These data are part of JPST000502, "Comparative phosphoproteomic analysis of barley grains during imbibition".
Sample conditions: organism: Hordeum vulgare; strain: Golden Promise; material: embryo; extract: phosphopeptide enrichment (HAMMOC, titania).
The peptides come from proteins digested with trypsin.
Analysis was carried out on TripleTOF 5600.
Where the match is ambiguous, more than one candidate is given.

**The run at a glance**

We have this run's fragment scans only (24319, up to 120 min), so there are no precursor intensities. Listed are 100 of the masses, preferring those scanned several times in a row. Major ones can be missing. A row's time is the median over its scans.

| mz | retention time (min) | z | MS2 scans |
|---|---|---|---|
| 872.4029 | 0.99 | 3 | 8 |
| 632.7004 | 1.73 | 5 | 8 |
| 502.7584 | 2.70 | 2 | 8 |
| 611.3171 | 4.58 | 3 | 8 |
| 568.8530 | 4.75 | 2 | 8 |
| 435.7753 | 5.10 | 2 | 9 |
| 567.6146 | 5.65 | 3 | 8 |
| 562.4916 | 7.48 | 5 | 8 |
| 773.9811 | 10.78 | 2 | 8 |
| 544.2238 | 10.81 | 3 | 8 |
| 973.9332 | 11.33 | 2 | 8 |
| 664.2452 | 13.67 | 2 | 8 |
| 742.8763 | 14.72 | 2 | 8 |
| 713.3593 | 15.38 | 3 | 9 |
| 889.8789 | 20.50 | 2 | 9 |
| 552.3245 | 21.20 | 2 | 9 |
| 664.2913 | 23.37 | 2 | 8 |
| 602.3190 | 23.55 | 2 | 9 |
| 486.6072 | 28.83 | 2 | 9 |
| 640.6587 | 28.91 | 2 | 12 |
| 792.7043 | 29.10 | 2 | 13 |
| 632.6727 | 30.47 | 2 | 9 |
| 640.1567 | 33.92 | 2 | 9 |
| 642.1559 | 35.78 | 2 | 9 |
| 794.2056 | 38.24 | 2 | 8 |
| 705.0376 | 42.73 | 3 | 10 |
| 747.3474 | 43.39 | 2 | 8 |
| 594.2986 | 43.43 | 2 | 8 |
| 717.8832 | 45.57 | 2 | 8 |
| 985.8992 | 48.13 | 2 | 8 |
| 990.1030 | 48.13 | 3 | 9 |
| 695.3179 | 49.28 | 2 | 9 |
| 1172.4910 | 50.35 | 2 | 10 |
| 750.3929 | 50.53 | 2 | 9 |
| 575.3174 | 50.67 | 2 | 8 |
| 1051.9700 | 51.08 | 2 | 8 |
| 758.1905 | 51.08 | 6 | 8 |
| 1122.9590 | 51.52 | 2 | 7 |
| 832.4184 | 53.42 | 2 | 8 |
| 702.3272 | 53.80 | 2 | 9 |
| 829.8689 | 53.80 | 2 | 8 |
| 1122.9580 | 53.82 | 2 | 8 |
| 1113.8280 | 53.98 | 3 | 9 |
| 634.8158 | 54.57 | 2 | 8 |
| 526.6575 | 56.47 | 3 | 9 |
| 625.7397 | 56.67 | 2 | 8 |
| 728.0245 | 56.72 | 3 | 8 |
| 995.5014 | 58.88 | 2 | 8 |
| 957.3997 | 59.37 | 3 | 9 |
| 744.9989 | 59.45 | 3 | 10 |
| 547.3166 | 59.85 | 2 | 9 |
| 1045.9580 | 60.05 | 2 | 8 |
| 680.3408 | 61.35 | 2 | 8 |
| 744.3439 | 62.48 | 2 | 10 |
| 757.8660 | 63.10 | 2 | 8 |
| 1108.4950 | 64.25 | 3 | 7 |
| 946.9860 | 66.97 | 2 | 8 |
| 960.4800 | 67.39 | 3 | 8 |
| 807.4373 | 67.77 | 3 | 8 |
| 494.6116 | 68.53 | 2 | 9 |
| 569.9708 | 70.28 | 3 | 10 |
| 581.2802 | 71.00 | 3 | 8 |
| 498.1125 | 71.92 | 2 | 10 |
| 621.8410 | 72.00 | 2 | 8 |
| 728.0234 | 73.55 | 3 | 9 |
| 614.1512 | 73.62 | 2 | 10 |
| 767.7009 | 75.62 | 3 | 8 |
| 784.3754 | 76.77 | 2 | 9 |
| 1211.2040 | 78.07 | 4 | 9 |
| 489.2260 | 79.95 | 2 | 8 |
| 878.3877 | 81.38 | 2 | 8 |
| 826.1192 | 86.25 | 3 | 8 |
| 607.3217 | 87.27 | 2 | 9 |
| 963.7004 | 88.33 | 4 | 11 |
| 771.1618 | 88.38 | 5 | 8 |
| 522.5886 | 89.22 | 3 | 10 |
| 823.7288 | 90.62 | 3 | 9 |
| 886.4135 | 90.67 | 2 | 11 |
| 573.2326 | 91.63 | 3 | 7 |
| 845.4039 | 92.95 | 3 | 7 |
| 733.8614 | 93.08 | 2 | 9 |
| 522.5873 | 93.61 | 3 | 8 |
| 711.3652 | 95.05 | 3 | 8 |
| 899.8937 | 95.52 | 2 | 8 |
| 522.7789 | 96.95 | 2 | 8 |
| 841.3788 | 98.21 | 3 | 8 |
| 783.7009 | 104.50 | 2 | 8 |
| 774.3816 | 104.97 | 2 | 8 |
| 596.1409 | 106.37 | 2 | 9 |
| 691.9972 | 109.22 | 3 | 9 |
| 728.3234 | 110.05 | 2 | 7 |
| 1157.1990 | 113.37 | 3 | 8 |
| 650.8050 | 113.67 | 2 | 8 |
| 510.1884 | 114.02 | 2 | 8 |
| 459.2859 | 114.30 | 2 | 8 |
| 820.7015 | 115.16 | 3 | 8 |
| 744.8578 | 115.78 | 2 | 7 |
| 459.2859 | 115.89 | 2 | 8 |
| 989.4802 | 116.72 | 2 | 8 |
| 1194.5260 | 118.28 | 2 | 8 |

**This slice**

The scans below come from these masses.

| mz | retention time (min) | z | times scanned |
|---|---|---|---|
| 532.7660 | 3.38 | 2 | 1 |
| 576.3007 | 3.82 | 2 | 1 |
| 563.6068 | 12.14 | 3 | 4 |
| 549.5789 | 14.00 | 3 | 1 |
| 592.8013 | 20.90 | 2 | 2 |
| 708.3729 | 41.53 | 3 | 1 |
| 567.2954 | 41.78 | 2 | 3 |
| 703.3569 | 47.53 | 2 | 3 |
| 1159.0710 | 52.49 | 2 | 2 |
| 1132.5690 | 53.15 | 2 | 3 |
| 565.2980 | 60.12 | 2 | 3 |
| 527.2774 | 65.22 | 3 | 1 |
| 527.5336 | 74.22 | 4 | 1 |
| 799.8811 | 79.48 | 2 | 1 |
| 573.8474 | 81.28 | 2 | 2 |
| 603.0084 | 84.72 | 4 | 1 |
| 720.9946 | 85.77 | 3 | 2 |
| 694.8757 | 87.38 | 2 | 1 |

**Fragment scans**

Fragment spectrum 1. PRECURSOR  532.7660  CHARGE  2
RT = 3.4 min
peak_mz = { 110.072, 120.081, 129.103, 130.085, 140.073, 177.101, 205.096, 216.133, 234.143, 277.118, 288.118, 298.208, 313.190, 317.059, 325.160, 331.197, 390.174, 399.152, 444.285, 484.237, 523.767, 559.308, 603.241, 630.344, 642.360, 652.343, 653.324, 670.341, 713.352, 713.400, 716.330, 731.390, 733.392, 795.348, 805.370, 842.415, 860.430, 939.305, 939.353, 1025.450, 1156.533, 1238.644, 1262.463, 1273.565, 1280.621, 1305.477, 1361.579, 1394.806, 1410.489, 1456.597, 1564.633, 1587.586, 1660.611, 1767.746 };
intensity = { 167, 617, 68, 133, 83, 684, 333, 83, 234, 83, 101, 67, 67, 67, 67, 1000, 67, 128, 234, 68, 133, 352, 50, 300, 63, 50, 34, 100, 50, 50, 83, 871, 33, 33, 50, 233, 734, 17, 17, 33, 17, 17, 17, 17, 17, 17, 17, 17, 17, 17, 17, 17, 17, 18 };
Likeliest peptide: GFETADLPSK
Match confidence: 99%
Matched peaks:
  234.143 y(2)
  331.197 y(3)
  444.285 y(4)
  559.308 y(5)
  630.344 y(6)
  731.390 y(7)
  860.430 y(8)
  205.096 b(2)
  129.103 y(1)-H2O
  130.085 y(1)-NH3
  216.133 y(2)-H2O
  313.190 y(3)-H2O
  842.415 y(8)-H2O
  603.241 b(6)-H2O
  716.330 b(7)-H2O
  177.101 a(2)
  523.767 precursor-H2O(2+)
  277.118 internal-FE
  288.118 internal-TAD
  120.081 Imm-F

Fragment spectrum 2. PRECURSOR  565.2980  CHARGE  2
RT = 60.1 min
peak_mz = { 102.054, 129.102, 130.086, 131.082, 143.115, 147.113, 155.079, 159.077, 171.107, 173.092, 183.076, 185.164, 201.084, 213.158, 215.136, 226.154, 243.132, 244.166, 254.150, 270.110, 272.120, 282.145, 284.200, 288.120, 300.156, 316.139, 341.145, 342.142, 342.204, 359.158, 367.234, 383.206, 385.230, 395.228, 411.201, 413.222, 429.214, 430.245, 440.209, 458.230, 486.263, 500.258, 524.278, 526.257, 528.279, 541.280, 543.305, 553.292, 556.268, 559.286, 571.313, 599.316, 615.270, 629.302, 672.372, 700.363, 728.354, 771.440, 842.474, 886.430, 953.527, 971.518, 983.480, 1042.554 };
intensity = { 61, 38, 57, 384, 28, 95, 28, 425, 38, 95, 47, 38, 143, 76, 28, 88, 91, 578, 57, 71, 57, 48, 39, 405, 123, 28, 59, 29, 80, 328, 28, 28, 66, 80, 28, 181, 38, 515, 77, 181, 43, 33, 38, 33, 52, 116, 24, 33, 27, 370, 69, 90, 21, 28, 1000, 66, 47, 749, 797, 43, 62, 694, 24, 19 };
Likeliest peptide: SAEAVLEWPK
Match confidence: 99%
Matched peaks:
  147.113 y(1)
  244.166 y(2)
  430.245 y(3)
  559.286 y(4)
  672.372 y(5)
  771.440 y(6)
  842.474 y(7)
  971.518 y(8)
  486.263 y(8)(2+)
  1042.554 y(9)
  159.077 b(2)
  288.120 b(3)
  359.158 b(4)
  458.230 b(5)
  571.313 b(6)
  700.363 b(7)
  886.430 b(8)
  983.480 b(9)
  129.102 y(1)-H2O
  130.086 y(1)-NH3
  226.154 y(2)-H2O
  413.222 y(3)-NH3
  541.280 y(4)-H2O
  953.527 y(8)-H2O
  270.110 b(3)-H2O
  341.145 b(4)-H2O
  440.209 b(5)-H2O
  553.292 b(6)-H2O
  131.082 a(2)
  282.145 internal-EAV-H2O
  300.156 internal-EAV
  342.204 internal-VLE
  411.201 internal-LEW-H2O
  429.214 internal-LEW
  528.279 internal-VLEW
  102.054 Imm-E

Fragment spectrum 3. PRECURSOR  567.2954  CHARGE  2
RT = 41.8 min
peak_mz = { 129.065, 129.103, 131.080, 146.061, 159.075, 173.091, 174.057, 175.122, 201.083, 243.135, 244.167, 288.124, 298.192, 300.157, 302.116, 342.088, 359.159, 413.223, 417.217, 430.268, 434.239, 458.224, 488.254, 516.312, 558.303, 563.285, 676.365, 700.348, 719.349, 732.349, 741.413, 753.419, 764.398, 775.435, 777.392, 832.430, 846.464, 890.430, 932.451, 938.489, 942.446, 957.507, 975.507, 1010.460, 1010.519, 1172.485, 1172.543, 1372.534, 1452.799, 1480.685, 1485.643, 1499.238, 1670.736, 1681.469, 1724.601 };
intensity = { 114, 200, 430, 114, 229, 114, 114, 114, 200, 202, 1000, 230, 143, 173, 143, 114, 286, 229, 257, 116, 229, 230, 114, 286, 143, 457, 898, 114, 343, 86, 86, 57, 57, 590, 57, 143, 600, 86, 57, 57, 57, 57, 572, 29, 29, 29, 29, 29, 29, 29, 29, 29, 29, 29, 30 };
Against scan 2, this peptide measures about 3.99 Da heavier. The peaks in common include scan 2's b(2), b(3), b(4), b(5), b(7) and y(2). Shifted by that mass: scan 2's b(8) to 890.430, y(3) to 434.239, y(4) to 563.285, y(5) to 676.365, y(6) to 775.435.
Likeliest peptide: SAEAVLEW[+3.9949]PK
Match confidence: 90%
Matched peaks:
  244.167 y(2)
  434.239 y(3)
  563.285 y(4)
  676.365 y(5)
  775.435 y(6)
  846.464 y(7)
  975.507 y(8)
  488.254 y(8)(2+)
  159.075 b(2)
  288.124 b(3)
  359.159 b(4)
  458.224 b(5)
  700.348 b(7)
  890.430 b(8)
  129.103 y(1)-H2O
  417.217 y(3)-NH3
  957.507 y(8)-H2O
  131.080 a(2)
  243.135 internal-LE
  300.157 internal-EAV

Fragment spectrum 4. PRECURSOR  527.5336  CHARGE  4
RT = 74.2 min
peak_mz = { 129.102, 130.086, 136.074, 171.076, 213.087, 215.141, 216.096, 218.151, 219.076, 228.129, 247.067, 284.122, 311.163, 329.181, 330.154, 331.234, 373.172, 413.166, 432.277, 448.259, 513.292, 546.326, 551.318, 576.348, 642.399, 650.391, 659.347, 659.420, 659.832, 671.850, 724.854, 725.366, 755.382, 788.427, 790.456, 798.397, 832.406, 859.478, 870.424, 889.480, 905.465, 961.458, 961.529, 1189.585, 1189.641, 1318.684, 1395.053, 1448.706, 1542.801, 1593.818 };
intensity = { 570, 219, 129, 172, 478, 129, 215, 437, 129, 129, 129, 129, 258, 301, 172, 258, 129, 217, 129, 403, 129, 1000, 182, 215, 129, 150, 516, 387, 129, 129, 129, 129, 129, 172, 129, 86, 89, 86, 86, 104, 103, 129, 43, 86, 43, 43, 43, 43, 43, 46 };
Likeliest peptide: KYGVKPDAETLDMLNTIAK
Match confidence: 99%
Matched peaks:
  218.151 y(2)
  331.234 y(3)
  432.277 y(4)
  546.326 y(5)
  659.420 y(6)
  790.456 y(7)
  905.465 y(8)
  448.259 b(4)
  576.348 b(5)
  788.427 b(7)
  859.478 b(8)
  659.347 b(12)(2+)
  1448.706 b(13)
  724.854 b(13)(2+)
  129.102 y(1)-H2O
  130.086 y(1)-NH3
  213.087 internal-PD
  215.141 internal-TL
  216.096 internal-NT
  284.122 internal-PDA
  329.181 internal-LNT
  413.166 internal-PDAE
  136.074 Imm-Y

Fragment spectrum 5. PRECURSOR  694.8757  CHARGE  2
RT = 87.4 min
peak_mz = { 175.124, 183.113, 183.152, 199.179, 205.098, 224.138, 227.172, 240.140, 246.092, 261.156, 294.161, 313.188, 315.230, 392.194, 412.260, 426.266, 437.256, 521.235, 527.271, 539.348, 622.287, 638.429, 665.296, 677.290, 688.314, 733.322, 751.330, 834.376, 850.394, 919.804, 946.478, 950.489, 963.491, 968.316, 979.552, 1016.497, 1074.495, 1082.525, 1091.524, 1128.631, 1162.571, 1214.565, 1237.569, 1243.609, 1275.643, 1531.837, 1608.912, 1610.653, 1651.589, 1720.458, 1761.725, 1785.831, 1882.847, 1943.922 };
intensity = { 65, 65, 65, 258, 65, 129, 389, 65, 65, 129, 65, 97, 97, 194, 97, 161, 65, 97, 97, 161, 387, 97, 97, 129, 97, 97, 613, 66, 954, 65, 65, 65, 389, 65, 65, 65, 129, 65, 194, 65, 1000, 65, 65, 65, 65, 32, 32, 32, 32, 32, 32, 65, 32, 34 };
Likeliest peptide: LLAQLVETEMNK
Match confidence: 99%
Matched peaks:
  261.156 y(2)
  392.194 y(3)
  521.235 y(4)
  622.287 y(5)
  751.330 y(6)
  850.394 y(7)
  963.491 y(8)
  1091.524 y(9)
  1162.571 y(10)
  1275.643 y(11)
  227.172 b(2)
  426.266 b(4)
  539.348 b(5)
  638.429 b(6)
  733.322 y(6)-H2O
  1074.495 y(9)-NH3
  979.552 b(9)-H2O
  199.179 a(2)
  246.092 internal-MN
  313.188 internal-LAQ

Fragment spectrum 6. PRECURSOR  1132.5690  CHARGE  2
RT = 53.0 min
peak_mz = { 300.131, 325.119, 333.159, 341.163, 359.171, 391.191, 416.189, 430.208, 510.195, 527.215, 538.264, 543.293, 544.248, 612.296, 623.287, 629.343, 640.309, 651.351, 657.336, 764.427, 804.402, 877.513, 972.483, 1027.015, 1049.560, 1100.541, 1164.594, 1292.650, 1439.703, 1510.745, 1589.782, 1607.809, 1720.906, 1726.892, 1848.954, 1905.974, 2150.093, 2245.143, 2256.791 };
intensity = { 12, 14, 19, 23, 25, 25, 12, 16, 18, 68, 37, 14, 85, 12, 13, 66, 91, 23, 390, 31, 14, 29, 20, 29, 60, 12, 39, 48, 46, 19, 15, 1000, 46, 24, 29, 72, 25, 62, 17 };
Likeliest peptide: NPFGQIPAFQDGDLLLFESR
Match confidence: 99%
Matched peaks:
  391.191 y(3)
  538.264 y(4)
  651.351 y(5)
  764.427 y(6)
  877.513 y(7)
  1049.560 y(9)
  1164.594 y(10)
  1292.650 y(11)
  1439.703 y(12)
  1510.745 y(13)
  1607.809 y(14)
  804.402 y(14)(2+)
  1720.906 y(15)
  1848.954 y(16)
  1905.974 y(17)
  1027.015 y(18)(2+)
  2150.093 y(19)
  359.171 b(3)
  416.189 b(4)
  544.248 b(5)
  657.336 b(6)
  972.483 b(9)
  1100.541 b(10)
  1726.892 b(16)
  1589.782 y(14)-H2O
  341.163 b(3)-H2O
  527.215 b(5)-NH3
  640.309 b(6)-NH3
  629.343 a(6)
  430.208 internal-PFGQ
  543.293 internal-PFGQI

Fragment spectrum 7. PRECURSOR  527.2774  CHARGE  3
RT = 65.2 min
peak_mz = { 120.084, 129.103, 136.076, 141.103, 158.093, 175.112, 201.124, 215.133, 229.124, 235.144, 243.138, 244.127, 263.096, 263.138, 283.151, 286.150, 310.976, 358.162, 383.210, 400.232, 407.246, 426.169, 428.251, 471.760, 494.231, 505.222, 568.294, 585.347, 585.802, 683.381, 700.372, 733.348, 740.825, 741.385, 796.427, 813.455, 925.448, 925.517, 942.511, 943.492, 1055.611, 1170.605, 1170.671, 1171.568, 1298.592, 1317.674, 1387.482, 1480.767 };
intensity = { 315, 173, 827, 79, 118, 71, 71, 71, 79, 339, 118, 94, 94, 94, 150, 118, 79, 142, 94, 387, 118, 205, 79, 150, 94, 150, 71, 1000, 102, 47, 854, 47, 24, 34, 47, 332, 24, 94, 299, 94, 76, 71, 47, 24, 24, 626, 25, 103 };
Likeliest peptide: VYFDIEIDGKPAGR
Match confidence: 99%
Matched peaks:
  400.232 y(4)
  585.347 y(6)
  700.372 y(7)
  813.455 y(8)
  942.511 y(9)
  471.760 y(9)(2+)
  1170.605 y(11)
  585.802 y(11)(2+)
  1317.674 y(12)
  1480.767 y(13)
  263.138 b(2)
  158.093 y(1)-NH3
  286.150 y(3)-NH3
  383.210 y(4)-NH3
  796.427 y(8)-NH3
  235.144 a(2)
  358.162 internal-DIE
  120.084 Imm-F
  136.076 Imm-Y

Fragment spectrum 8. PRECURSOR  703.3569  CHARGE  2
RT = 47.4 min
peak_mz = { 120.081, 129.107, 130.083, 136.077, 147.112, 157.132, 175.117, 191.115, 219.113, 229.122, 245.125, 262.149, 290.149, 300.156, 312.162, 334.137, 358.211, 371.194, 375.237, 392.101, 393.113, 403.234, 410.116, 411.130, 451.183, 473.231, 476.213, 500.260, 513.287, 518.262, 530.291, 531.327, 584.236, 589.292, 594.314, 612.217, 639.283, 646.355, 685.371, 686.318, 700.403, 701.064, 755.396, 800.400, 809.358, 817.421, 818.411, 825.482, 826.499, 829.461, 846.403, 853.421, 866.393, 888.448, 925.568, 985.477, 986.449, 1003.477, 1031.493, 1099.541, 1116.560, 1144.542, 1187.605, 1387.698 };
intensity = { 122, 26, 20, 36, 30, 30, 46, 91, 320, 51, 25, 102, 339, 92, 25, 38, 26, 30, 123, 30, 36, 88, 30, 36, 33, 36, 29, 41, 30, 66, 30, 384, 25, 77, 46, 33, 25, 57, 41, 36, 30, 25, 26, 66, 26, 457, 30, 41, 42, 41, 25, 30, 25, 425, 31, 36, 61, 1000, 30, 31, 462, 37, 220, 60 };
Likeliest peptide: FAALDANGDGVLSR
Match confidence: 99%
Matched peaks:
  175.117 y(1)
  262.149 y(2)
  375.237 y(3)
  531.327 y(5)
  646.355 y(6)
  817.421 y(8)
  888.448 y(9)
  1003.477 y(10)
  1116.560 y(11)
  1187.605 y(12)
  594.314 y(12)(2+)
  219.113 b(2)
  290.149 b(3)
  403.234 b(4)
  518.262 b(5)
  589.292 b(6)
  1031.493 b(11)
  1144.542 b(12)
  245.125 y(2)-NH3
  358.211 y(3)-NH3
  685.371 y(7)-H2O
  800.400 y(8)-NH3
  985.477 y(10)-H2O
  986.449 y(10)-NH3
  1099.541 y(11)-NH3
  686.318 b(7)-NH3
  191.115 a(2)
  300.156 internal-ALD
  371.194 internal-AALD
  120.081 Imm-F

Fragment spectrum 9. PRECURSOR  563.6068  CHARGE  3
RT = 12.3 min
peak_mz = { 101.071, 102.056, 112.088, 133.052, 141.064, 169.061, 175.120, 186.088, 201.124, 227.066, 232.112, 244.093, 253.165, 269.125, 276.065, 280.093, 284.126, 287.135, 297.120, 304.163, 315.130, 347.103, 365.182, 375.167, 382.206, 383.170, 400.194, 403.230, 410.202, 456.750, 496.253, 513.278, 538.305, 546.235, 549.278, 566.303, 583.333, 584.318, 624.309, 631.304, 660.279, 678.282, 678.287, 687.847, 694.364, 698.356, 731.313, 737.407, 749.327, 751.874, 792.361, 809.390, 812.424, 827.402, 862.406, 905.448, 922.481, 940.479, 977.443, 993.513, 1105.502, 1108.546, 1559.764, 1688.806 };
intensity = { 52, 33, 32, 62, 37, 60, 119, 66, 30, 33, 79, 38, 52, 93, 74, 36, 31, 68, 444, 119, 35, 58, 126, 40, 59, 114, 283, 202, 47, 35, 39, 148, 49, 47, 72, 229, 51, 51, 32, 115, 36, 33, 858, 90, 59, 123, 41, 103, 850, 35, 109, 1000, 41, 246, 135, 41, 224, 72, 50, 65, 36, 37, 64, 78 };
Likeliest peptide: EGQLRQDLADC[+57.0215]VER
Match confidence: 99%
Matched peaks:
  175.120 y(1)
  304.163 y(2)
  403.230 y(3)
  678.287 y(5)
  749.327 y(6)
  375.167 y(6)(2+)
  862.406 y(7)
  977.443 y(8)
  1105.502 y(9)
  631.304 y(10)(2+)
  687.847 y(11)(2+)
  751.874 y(12)(2+)
  1559.764 y(13)
  315.130 b(3)
  584.318 b(5)
  827.402 b(7)
  940.479 b(8)
  546.235 y(4)-NH3
  660.279 y(5)-H2O
  731.313 y(6)-H2O
  169.061 b(2)-H2O
  297.120 b(3)-H2O
  410.202 b(4)-H2O
  566.303 b(5)-H2O
  694.364 b(6)-H2O
  809.390 b(7)-H2O
  922.481 b(8)-H2O
  993.513 b(9)-H2O
  1108.546 b(10)-H2O
  102.056 a(1)
  287.135 a(3)
  1688.806 precursor
  186.088 internal-GQ
  244.093 internal-QD
  276.065 internal-DC[+57.0215]
  347.103 internal-ADC[+57.0215]
  400.194 internal-RQD
  513.278 internal-LRQD
  101.071 Imm-Q
  112.088 Imm-R-NH3

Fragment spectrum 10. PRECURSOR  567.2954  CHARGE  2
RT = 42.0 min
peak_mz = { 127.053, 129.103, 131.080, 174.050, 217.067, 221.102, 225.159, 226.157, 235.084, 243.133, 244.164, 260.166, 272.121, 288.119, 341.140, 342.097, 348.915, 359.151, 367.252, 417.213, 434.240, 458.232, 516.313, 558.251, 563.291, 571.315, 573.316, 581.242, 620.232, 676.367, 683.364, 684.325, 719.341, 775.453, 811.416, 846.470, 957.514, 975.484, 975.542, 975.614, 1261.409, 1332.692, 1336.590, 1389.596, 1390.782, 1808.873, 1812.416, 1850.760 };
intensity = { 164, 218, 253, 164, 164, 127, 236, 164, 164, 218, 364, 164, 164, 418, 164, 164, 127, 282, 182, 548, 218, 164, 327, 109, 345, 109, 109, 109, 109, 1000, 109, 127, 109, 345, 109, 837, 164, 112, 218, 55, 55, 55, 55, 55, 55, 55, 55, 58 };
The same precursor as scan 3 and at about the same time. Shared peaks include that scan's b(3), b(4), b(5), y(2), y(3), y(4), y(5) and y(7).
Likeliest peptide: SAEAVLEW[+3.9949]PK
Match confidence: 90%
Matched peaks:
  244.164 y(2)
  434.240 y(3)
  563.291 y(4)
  676.367 y(5)
  846.470 y(7)
  288.119 b(3)
  359.151 b(4)
  458.232 b(5)
  571.315 b(6)
  129.103 y(1)-H2O
  226.157 y(2)-H2O
  417.213 y(3)-NH3
  957.514 y(8)-H2O
  341.140 b(4)-H2O
  131.080 a(2)
  243.133 internal-LE

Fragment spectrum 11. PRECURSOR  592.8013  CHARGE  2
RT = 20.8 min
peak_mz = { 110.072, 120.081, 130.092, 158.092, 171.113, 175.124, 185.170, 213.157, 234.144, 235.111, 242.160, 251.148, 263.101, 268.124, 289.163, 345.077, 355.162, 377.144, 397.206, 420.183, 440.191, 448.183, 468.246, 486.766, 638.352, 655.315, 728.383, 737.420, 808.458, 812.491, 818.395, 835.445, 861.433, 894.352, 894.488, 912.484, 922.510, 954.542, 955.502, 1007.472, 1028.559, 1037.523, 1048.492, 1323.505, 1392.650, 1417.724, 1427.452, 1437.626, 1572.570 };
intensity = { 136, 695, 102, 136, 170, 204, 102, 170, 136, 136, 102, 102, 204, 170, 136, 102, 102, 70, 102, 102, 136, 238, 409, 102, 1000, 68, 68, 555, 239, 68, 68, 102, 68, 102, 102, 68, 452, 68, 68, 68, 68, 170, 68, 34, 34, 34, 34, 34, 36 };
Likeliest peptide: FDNAVGLAYSK
Match confidence: 99%
Matched peaks:
  234.144 y(2)
  397.206 y(3)
  468.246 y(4)
  638.352 y(6)
  737.420 y(7)
  808.458 y(8)
  922.510 y(9)
  1037.523 y(10)
  263.101 b(2)
  377.144 b(3)
  448.183 b(4)
  235.111 a(2)
  171.113 internal-AV
  120.081 Imm-F

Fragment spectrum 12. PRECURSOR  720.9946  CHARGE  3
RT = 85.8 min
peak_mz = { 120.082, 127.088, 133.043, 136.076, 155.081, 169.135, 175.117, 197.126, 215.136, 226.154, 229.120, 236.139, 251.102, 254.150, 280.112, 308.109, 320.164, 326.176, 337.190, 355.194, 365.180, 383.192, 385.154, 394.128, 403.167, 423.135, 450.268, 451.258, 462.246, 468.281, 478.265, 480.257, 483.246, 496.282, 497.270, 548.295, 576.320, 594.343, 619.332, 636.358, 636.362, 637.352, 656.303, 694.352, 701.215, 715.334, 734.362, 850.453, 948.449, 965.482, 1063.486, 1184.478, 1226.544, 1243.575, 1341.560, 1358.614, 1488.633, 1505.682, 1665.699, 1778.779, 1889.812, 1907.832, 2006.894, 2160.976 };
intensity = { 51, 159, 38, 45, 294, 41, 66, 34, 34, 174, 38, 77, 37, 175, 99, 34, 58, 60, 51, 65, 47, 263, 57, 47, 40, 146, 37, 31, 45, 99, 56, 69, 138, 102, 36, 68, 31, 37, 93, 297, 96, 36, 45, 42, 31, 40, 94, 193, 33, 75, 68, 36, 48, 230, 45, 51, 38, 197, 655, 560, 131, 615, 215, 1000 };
Likeliest peptide: GPVEIC[+57.0215]FDYDDVDAAYRR
Match confidence: 99%
Matched peaks:
  175.117 y(1)
  636.358 y(5)
  850.453 y(7)
  965.482 y(8)
  483.246 y(8)(2+)
  1243.575 y(10)
  1358.614 y(11)
  1505.682 y(12)
  1665.699 y(13)
  1778.779 y(14)
  1907.832 y(15)
  2006.894 y(16)
  155.081 b(2)
  254.150 b(3)
  383.192 b(4)
  496.282 b(5)
  656.303 b(6)
  548.295 y(4)-NH3
  619.332 y(5)-NH3
  734.362 y(6)-NH3
  948.449 y(8)-NH3
  1063.486 y(9)-NH3
  1226.544 y(10)-NH3
  1341.560 y(11)-NH3
  1488.633 y(12)-NH3
  1889.812 y(15)-H2O
  236.139 b(3)-H2O
  365.180 b(4)-H2O
  478.265 b(5)-H2O
  127.088 a(2)
  226.154 a(3)
  468.281 a(5)
  2160.976 precursor
  229.120 internal-VE
  280.112 internal-C[+57.0215]F-CO
  308.109 internal-C[+57.0215]F
  385.154 internal-EIC[+57.0215]-H2O
  394.128 internal-DYD
  403.167 internal-EIC[+57.0215]
  423.135 internal-C[+57.0215]FD
  462.246 internal-AAYR
  120.082 Imm-F
  133.043 Imm-C(cam)
  136.076 Imm-Y

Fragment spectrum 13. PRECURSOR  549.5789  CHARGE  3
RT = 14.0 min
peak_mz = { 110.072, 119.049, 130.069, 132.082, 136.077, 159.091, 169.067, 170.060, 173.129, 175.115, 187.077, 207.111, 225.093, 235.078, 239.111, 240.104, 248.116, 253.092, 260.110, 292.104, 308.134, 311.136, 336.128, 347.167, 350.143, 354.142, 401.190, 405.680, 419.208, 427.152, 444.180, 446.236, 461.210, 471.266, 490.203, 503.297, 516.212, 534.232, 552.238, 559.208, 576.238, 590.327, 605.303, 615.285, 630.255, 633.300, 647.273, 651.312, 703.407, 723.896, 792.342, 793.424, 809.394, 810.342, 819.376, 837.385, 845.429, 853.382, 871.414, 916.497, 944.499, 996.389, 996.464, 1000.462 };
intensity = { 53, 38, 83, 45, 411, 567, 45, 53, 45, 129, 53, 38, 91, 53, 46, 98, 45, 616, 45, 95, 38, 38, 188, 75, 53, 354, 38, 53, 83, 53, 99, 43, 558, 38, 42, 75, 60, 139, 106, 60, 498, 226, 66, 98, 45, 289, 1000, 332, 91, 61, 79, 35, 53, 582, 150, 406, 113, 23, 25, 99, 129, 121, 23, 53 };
Likeliest peptide: DHTPTVWYADNGDR
Match confidence: 99%
Matched peaks:
  175.115 y(1)
  347.167 y(3)
  461.210 y(4)
  576.238 y(5)
  647.273 y(6)
  810.342 y(7)
  405.680 y(7)(2+)
  253.092 b(2)
  354.142 b(3)
  552.238 b(5)
  651.312 b(6)
  837.385 b(7)
  1000.462 b(8)
  444.180 y(4)-NH3
  559.208 y(5)-NH3
  630.255 y(6)-NH3
  792.342 y(7)-H2O
  490.203 y(8)-NH3(2+)
  235.078 b(2)-H2O
  336.128 b(3)-H2O
  534.232 b(5)-H2O
  633.300 b(6)-H2O
  819.376 b(7)-H2O
  809.394 a(7)
  110.072 Imm-H
  136.077 Imm-Y
  159.091 Imm-W
Another precursor seems to contribute: TVNRPYGGVLSGTAVR (3+, m/z 549.64): b(4) 471.266, y(5) 503.297, y(6) 590.327, y(7) 703.407, b(8) 845.429, b(9) 944.499

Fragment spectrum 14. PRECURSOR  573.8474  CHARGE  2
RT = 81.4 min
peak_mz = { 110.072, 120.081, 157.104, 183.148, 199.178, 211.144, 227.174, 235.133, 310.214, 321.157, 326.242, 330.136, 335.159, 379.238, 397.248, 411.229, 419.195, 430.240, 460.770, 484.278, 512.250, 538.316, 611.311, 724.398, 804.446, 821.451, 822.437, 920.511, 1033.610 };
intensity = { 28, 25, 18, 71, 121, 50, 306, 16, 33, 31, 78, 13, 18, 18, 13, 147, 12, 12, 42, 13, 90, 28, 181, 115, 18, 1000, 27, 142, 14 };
Likeliest peptide: LLVPLVSSYR
Match confidence: 99%
Matched peaks:
  512.250 y(4)
  611.311 y(5)
  724.398 y(6)
  821.451 y(7)
  411.229 y(7)(2+)
  920.511 y(8)
  460.770 y(8)(2+)
  1033.610 y(9)
  227.174 b(2)
  326.242 b(3)
  321.157 y(2)-NH3
  199.178 a(2)
  183.148 internal-PL-CO
  211.144 internal-PL
  310.214 internal-LVP
  484.278 internal-PLVSS

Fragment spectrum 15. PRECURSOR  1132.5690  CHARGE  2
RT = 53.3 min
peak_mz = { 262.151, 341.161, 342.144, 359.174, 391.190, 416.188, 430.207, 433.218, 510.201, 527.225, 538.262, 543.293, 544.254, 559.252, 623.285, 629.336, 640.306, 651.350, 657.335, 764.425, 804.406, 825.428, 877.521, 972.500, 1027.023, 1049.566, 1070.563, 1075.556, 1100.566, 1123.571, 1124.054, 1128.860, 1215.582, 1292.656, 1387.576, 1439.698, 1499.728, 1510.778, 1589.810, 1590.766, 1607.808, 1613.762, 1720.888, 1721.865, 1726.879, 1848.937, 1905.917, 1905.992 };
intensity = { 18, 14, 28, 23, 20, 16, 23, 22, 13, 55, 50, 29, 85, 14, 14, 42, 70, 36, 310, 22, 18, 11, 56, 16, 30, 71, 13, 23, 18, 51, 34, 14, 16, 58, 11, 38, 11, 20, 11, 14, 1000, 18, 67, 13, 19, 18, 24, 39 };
Same precursor as scan 6 and at about the same time. Recurring here: scan 6's y(12), y(13), y(14), y(14)(2+), y(15), y(16), y(17) and y(18)(2+).
Likeliest peptide: NPFGQIPAFQDGDLLLFESR
Match confidence: 99%
Matched peaks:
  262.151 y(2)
  391.190 y(3)
  538.262 y(4)
  651.350 y(5)
  764.425 y(6)
  877.521 y(7)
  1049.566 y(9)
  1292.656 y(11)
  1439.698 y(12)
  1510.778 y(13)
  1607.808 y(14)
  804.406 y(14)(2+)
  1720.888 y(15)
  1848.937 y(16)
  1905.992 y(17)
  1027.023 y(18)(2+)
  1075.556 y(19)(2+)
  359.174 b(3)
  416.188 b(4)
  544.254 b(5)
  657.335 b(6)
  825.428 b(8)
  972.500 b(9)
  1100.566 b(10)
  1215.582 b(11)
  1726.879 b(16)
  1589.810 y(14)-H2O
  1590.766 y(14)-NH3
  341.161 b(3)-H2O
  342.144 b(3)-NH3
  527.225 b(5)-NH3
  640.306 b(6)-NH3
  1123.571 precursor-H2O(2+)
  1124.054 precursor-NH3(2+)
  430.207 internal-PFGQ
  543.293 internal-PFGQI
  559.252 internal-PAFQD

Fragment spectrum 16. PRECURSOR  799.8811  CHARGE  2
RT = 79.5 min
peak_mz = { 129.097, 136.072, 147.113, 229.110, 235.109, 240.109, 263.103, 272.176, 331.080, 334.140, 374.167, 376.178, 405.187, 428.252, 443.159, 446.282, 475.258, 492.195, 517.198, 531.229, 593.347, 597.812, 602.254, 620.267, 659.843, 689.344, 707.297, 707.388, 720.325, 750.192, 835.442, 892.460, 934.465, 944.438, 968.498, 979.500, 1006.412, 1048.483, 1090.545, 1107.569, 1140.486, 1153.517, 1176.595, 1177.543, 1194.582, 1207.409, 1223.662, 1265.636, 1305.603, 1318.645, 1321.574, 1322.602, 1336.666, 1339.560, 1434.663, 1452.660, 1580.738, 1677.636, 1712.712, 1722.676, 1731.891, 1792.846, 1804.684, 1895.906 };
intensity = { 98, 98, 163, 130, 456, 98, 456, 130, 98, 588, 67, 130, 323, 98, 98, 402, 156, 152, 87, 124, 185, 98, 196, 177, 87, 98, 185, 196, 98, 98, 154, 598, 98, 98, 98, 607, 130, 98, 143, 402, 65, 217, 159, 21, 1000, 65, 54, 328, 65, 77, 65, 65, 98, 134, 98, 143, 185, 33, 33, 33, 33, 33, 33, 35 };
Likeliest peptide: DFAASQSGQNFWIK
Match confidence: 99%
Matched peaks:
  147.113 y(1)
  446.282 y(3)
  593.347 y(4)
  707.388 y(5)
  835.442 y(6)
  892.460 y(7)
  979.500 y(8)
  1107.569 y(9)
  1194.582 y(10)
  1265.636 y(11)
  1336.666 y(12)
  263.103 b(2)
  334.140 b(3)
  620.267 b(6)
  707.297 b(7)
  1006.412 b(10)
  1339.560 b(12)
  1452.660 b(13)
  1090.545 y(9)-NH3
  1176.595 y(10)-H2O
  1177.543 y(10)-NH3
  1318.645 y(12)-H2O
  659.843 y(12)-H2O(2+)
  602.254 b(6)-H2O
  1321.574 b(12)-H2O
  1434.663 b(13)-H2O
  235.109 a(2)
  374.167 internal-ASQS

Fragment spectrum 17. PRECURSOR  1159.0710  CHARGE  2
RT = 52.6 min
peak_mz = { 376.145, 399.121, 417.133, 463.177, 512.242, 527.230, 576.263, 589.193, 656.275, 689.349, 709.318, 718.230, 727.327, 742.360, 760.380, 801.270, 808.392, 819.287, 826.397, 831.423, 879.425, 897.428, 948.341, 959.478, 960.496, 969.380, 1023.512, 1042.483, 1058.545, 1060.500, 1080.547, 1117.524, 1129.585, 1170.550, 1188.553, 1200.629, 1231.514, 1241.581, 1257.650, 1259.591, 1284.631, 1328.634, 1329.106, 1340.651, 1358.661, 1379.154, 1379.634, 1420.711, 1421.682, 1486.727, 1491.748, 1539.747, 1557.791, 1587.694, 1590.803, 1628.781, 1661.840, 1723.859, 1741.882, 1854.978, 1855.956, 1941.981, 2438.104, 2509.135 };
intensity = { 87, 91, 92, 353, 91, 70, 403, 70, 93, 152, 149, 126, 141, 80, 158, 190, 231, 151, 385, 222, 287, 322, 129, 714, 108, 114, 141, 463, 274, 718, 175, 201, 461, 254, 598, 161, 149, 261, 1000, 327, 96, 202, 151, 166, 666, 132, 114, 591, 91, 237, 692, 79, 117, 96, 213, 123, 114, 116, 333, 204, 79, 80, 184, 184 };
Likeliest peptide: SINPDEAVAYGAAVQAAILSGEGN
Match confidence: 99%
Matched peaks:
  376.145 y(4)
  463.177 y(5)
  576.263 y(6)
  689.349 y(7)
  760.380 y(8)
  831.423 y(9)
  959.478 y(10)
  1058.545 y(11)
  1129.585 y(12)
  1200.629 y(13)
  1257.650 y(14)
  1420.711 y(15)
  1491.748 y(16)
  1590.803 y(17)
  1661.840 y(18)
  727.327 b(7)
  826.397 b(8)
  897.428 b(9)
  1060.500 b(10)
  1117.524 b(11)
  1188.553 b(12)
  1259.591 b(13)
  1358.661 b(14)
  1486.727 b(15)
  1628.781 b(17)
  1741.882 b(18)
  1854.978 b(19)
  1941.981 b(20)
  742.360 y(8)-H2O
  709.318 b(7)-H2O
  808.392 b(8)-H2O
  879.425 b(9)-H2O
  1042.483 b(10)-H2O
  1170.550 b(12)-H2O
  1241.581 b(13)-H2O
  1340.651 b(14)-H2O
  1539.747 b(16)-H2O
  1723.859 b(18)-H2O

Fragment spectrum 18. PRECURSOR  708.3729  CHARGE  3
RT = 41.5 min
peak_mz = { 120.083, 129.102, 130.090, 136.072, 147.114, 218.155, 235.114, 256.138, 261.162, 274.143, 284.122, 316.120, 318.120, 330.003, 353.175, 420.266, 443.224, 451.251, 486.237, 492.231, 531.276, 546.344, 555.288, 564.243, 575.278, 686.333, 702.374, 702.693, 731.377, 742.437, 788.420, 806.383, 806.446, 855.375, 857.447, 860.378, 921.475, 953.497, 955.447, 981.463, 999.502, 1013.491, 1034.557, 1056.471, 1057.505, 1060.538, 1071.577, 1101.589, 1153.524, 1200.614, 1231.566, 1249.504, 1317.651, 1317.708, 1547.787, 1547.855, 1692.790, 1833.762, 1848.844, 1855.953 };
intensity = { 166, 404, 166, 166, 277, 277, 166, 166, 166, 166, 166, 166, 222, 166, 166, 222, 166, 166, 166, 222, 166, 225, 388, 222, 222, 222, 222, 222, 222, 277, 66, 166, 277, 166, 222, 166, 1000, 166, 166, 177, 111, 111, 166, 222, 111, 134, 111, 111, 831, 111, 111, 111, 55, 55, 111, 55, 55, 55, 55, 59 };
Compared with scan 4, this peptide measures about 15.99 Da heavier. Shared peaks include scan 4's b(7). Moved by the same mass: scan 4's y(7) to 806.446, y(8) to 921.475.
Likeliest peptide: KYGVKPDAETLDM[+15.9949]LNTIAK
Match confidence: 90%
Matched peaks:
  147.114 y(1)
  806.446 y(7)
  921.475 y(8)
  1034.557 y(9)
  1547.787 y(14)
  788.420 b(7)
  1317.651 b(12)
  953.497 b(17)(2+)
  129.102 y(1)-H2O
  486.237 b(9)-NH3(2+)
  702.374 precursor-H2O(3+)
  702.693 precursor-NH3(3+)
  284.122 internal-PDA

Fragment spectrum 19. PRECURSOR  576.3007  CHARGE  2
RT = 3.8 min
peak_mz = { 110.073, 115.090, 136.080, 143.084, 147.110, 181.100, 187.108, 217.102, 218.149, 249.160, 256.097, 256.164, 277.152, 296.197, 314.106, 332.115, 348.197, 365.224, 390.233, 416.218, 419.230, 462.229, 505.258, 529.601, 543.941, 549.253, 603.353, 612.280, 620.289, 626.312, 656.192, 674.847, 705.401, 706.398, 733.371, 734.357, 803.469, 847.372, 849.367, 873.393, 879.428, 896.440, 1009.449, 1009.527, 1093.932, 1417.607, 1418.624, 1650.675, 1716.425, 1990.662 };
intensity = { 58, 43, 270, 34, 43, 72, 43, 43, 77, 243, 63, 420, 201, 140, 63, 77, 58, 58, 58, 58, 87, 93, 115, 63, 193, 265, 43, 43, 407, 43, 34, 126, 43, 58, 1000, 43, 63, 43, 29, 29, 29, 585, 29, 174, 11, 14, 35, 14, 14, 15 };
Likeliest peptide: AALYLASDEAK
Match confidence: 99%
Matched peaks:
  218.149 y(2)
  462.229 y(4)
  549.253 y(5)
  620.289 y(6)
  733.371 y(7)
  896.440 y(8)
  1009.527 y(9)
  505.258 y(9)(2+)
  143.084 b(2)
  256.164 b(3)
  419.230 b(4)
  603.353 b(6)

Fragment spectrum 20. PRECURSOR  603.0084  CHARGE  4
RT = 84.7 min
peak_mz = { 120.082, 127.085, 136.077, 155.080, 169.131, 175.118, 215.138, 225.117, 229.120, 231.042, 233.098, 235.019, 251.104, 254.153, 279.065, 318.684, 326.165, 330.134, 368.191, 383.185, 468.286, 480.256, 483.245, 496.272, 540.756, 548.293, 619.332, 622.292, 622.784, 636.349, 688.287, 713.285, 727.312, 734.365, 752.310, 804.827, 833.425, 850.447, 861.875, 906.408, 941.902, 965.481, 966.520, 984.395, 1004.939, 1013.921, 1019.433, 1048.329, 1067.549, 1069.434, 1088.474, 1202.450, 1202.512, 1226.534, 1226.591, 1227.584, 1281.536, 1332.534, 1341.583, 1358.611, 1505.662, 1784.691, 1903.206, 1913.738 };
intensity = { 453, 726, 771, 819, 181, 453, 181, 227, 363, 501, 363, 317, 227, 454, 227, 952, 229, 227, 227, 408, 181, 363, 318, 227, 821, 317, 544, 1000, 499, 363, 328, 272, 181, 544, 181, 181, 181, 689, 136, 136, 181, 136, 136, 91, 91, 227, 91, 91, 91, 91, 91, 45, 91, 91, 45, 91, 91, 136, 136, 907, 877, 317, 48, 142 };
Relative to scan 12, this peptide measures about 248.04 Da heavier. The peaks in common include that scan's b(5), y(1), y(5), y(7), y(8), y(8)(2+), y(11) and y(12). Shifted by that mass: scan 12's y(13) to 1913.738.
Likeliest peptide: GPVEIC[+305.0682]FDYDDVDAAYRR
Match confidence: 85%
Could also be: another sequence or form (confidence 15%)
Matched peaks:
  175.118 y(1)
  636.349 y(5)
  318.684 y(5)(2+)
  850.447 y(7)
  965.481 y(8)
  483.245 y(8)(2+)
  540.756 y(9)(2+)
  622.292 y(10)(2+)
  1358.611 y(11)
  1505.662 y(12)
  1913.738 y(13)
  1013.921 y(14)(2+)
  752.310 y(16)(3+)
  155.080 b(2)
  254.153 b(3)
  496.272 b(5)
  548.293 y(4)-NH3
  619.332 y(5)-NH3
  734.365 y(6)-NH3
  833.425 y(7)-NH3
  1226.534 y(10)-NH3
  1341.583 y(11)-NH3
  1069.434 y(15)-H2O(2+)
  127.085 a(2)
  229.120 internal-VE
  120.082 Imm-F
  136.077 Imm-Y

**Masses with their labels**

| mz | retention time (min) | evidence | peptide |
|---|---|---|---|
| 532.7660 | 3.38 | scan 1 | GFETADLPSK |
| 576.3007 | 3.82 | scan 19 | AALYLASDEAK |
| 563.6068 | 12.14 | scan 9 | EGQLRQDLADC[+57.0215]VER |
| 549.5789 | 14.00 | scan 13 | DHTPTVWYADNGDR |
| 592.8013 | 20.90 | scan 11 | FDNAVGLAYSK |
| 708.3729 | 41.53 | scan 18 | KYGVKPDAETLDM[+15.9949]LNTIAK |
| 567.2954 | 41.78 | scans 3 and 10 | SAEAVLEW[+3.9949]PK |
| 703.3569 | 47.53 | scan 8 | FAALDANGDGVLSR |
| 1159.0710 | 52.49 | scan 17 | SINPDEAVAYGAAVQAAILSGEGN |
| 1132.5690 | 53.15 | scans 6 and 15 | NPFGQIPAFQDGDLLLFESR |
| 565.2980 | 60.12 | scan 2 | SAEAVLEWPK |
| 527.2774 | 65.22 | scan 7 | VYFDIEIDGKPAGR |
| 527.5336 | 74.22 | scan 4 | KYGVKPDAETLDMLNTIAK |
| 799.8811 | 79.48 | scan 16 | DFAASQSGQNFWIK |
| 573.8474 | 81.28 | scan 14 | LLVPLVSSYR |
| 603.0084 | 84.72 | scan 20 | GPVEIC[+305.0682]FDYDDVDAAYRR |
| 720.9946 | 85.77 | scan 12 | GPVEIC[+57.0215]FDYDDVDAAYRR |
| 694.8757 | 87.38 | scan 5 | LLAQLVETEMNK |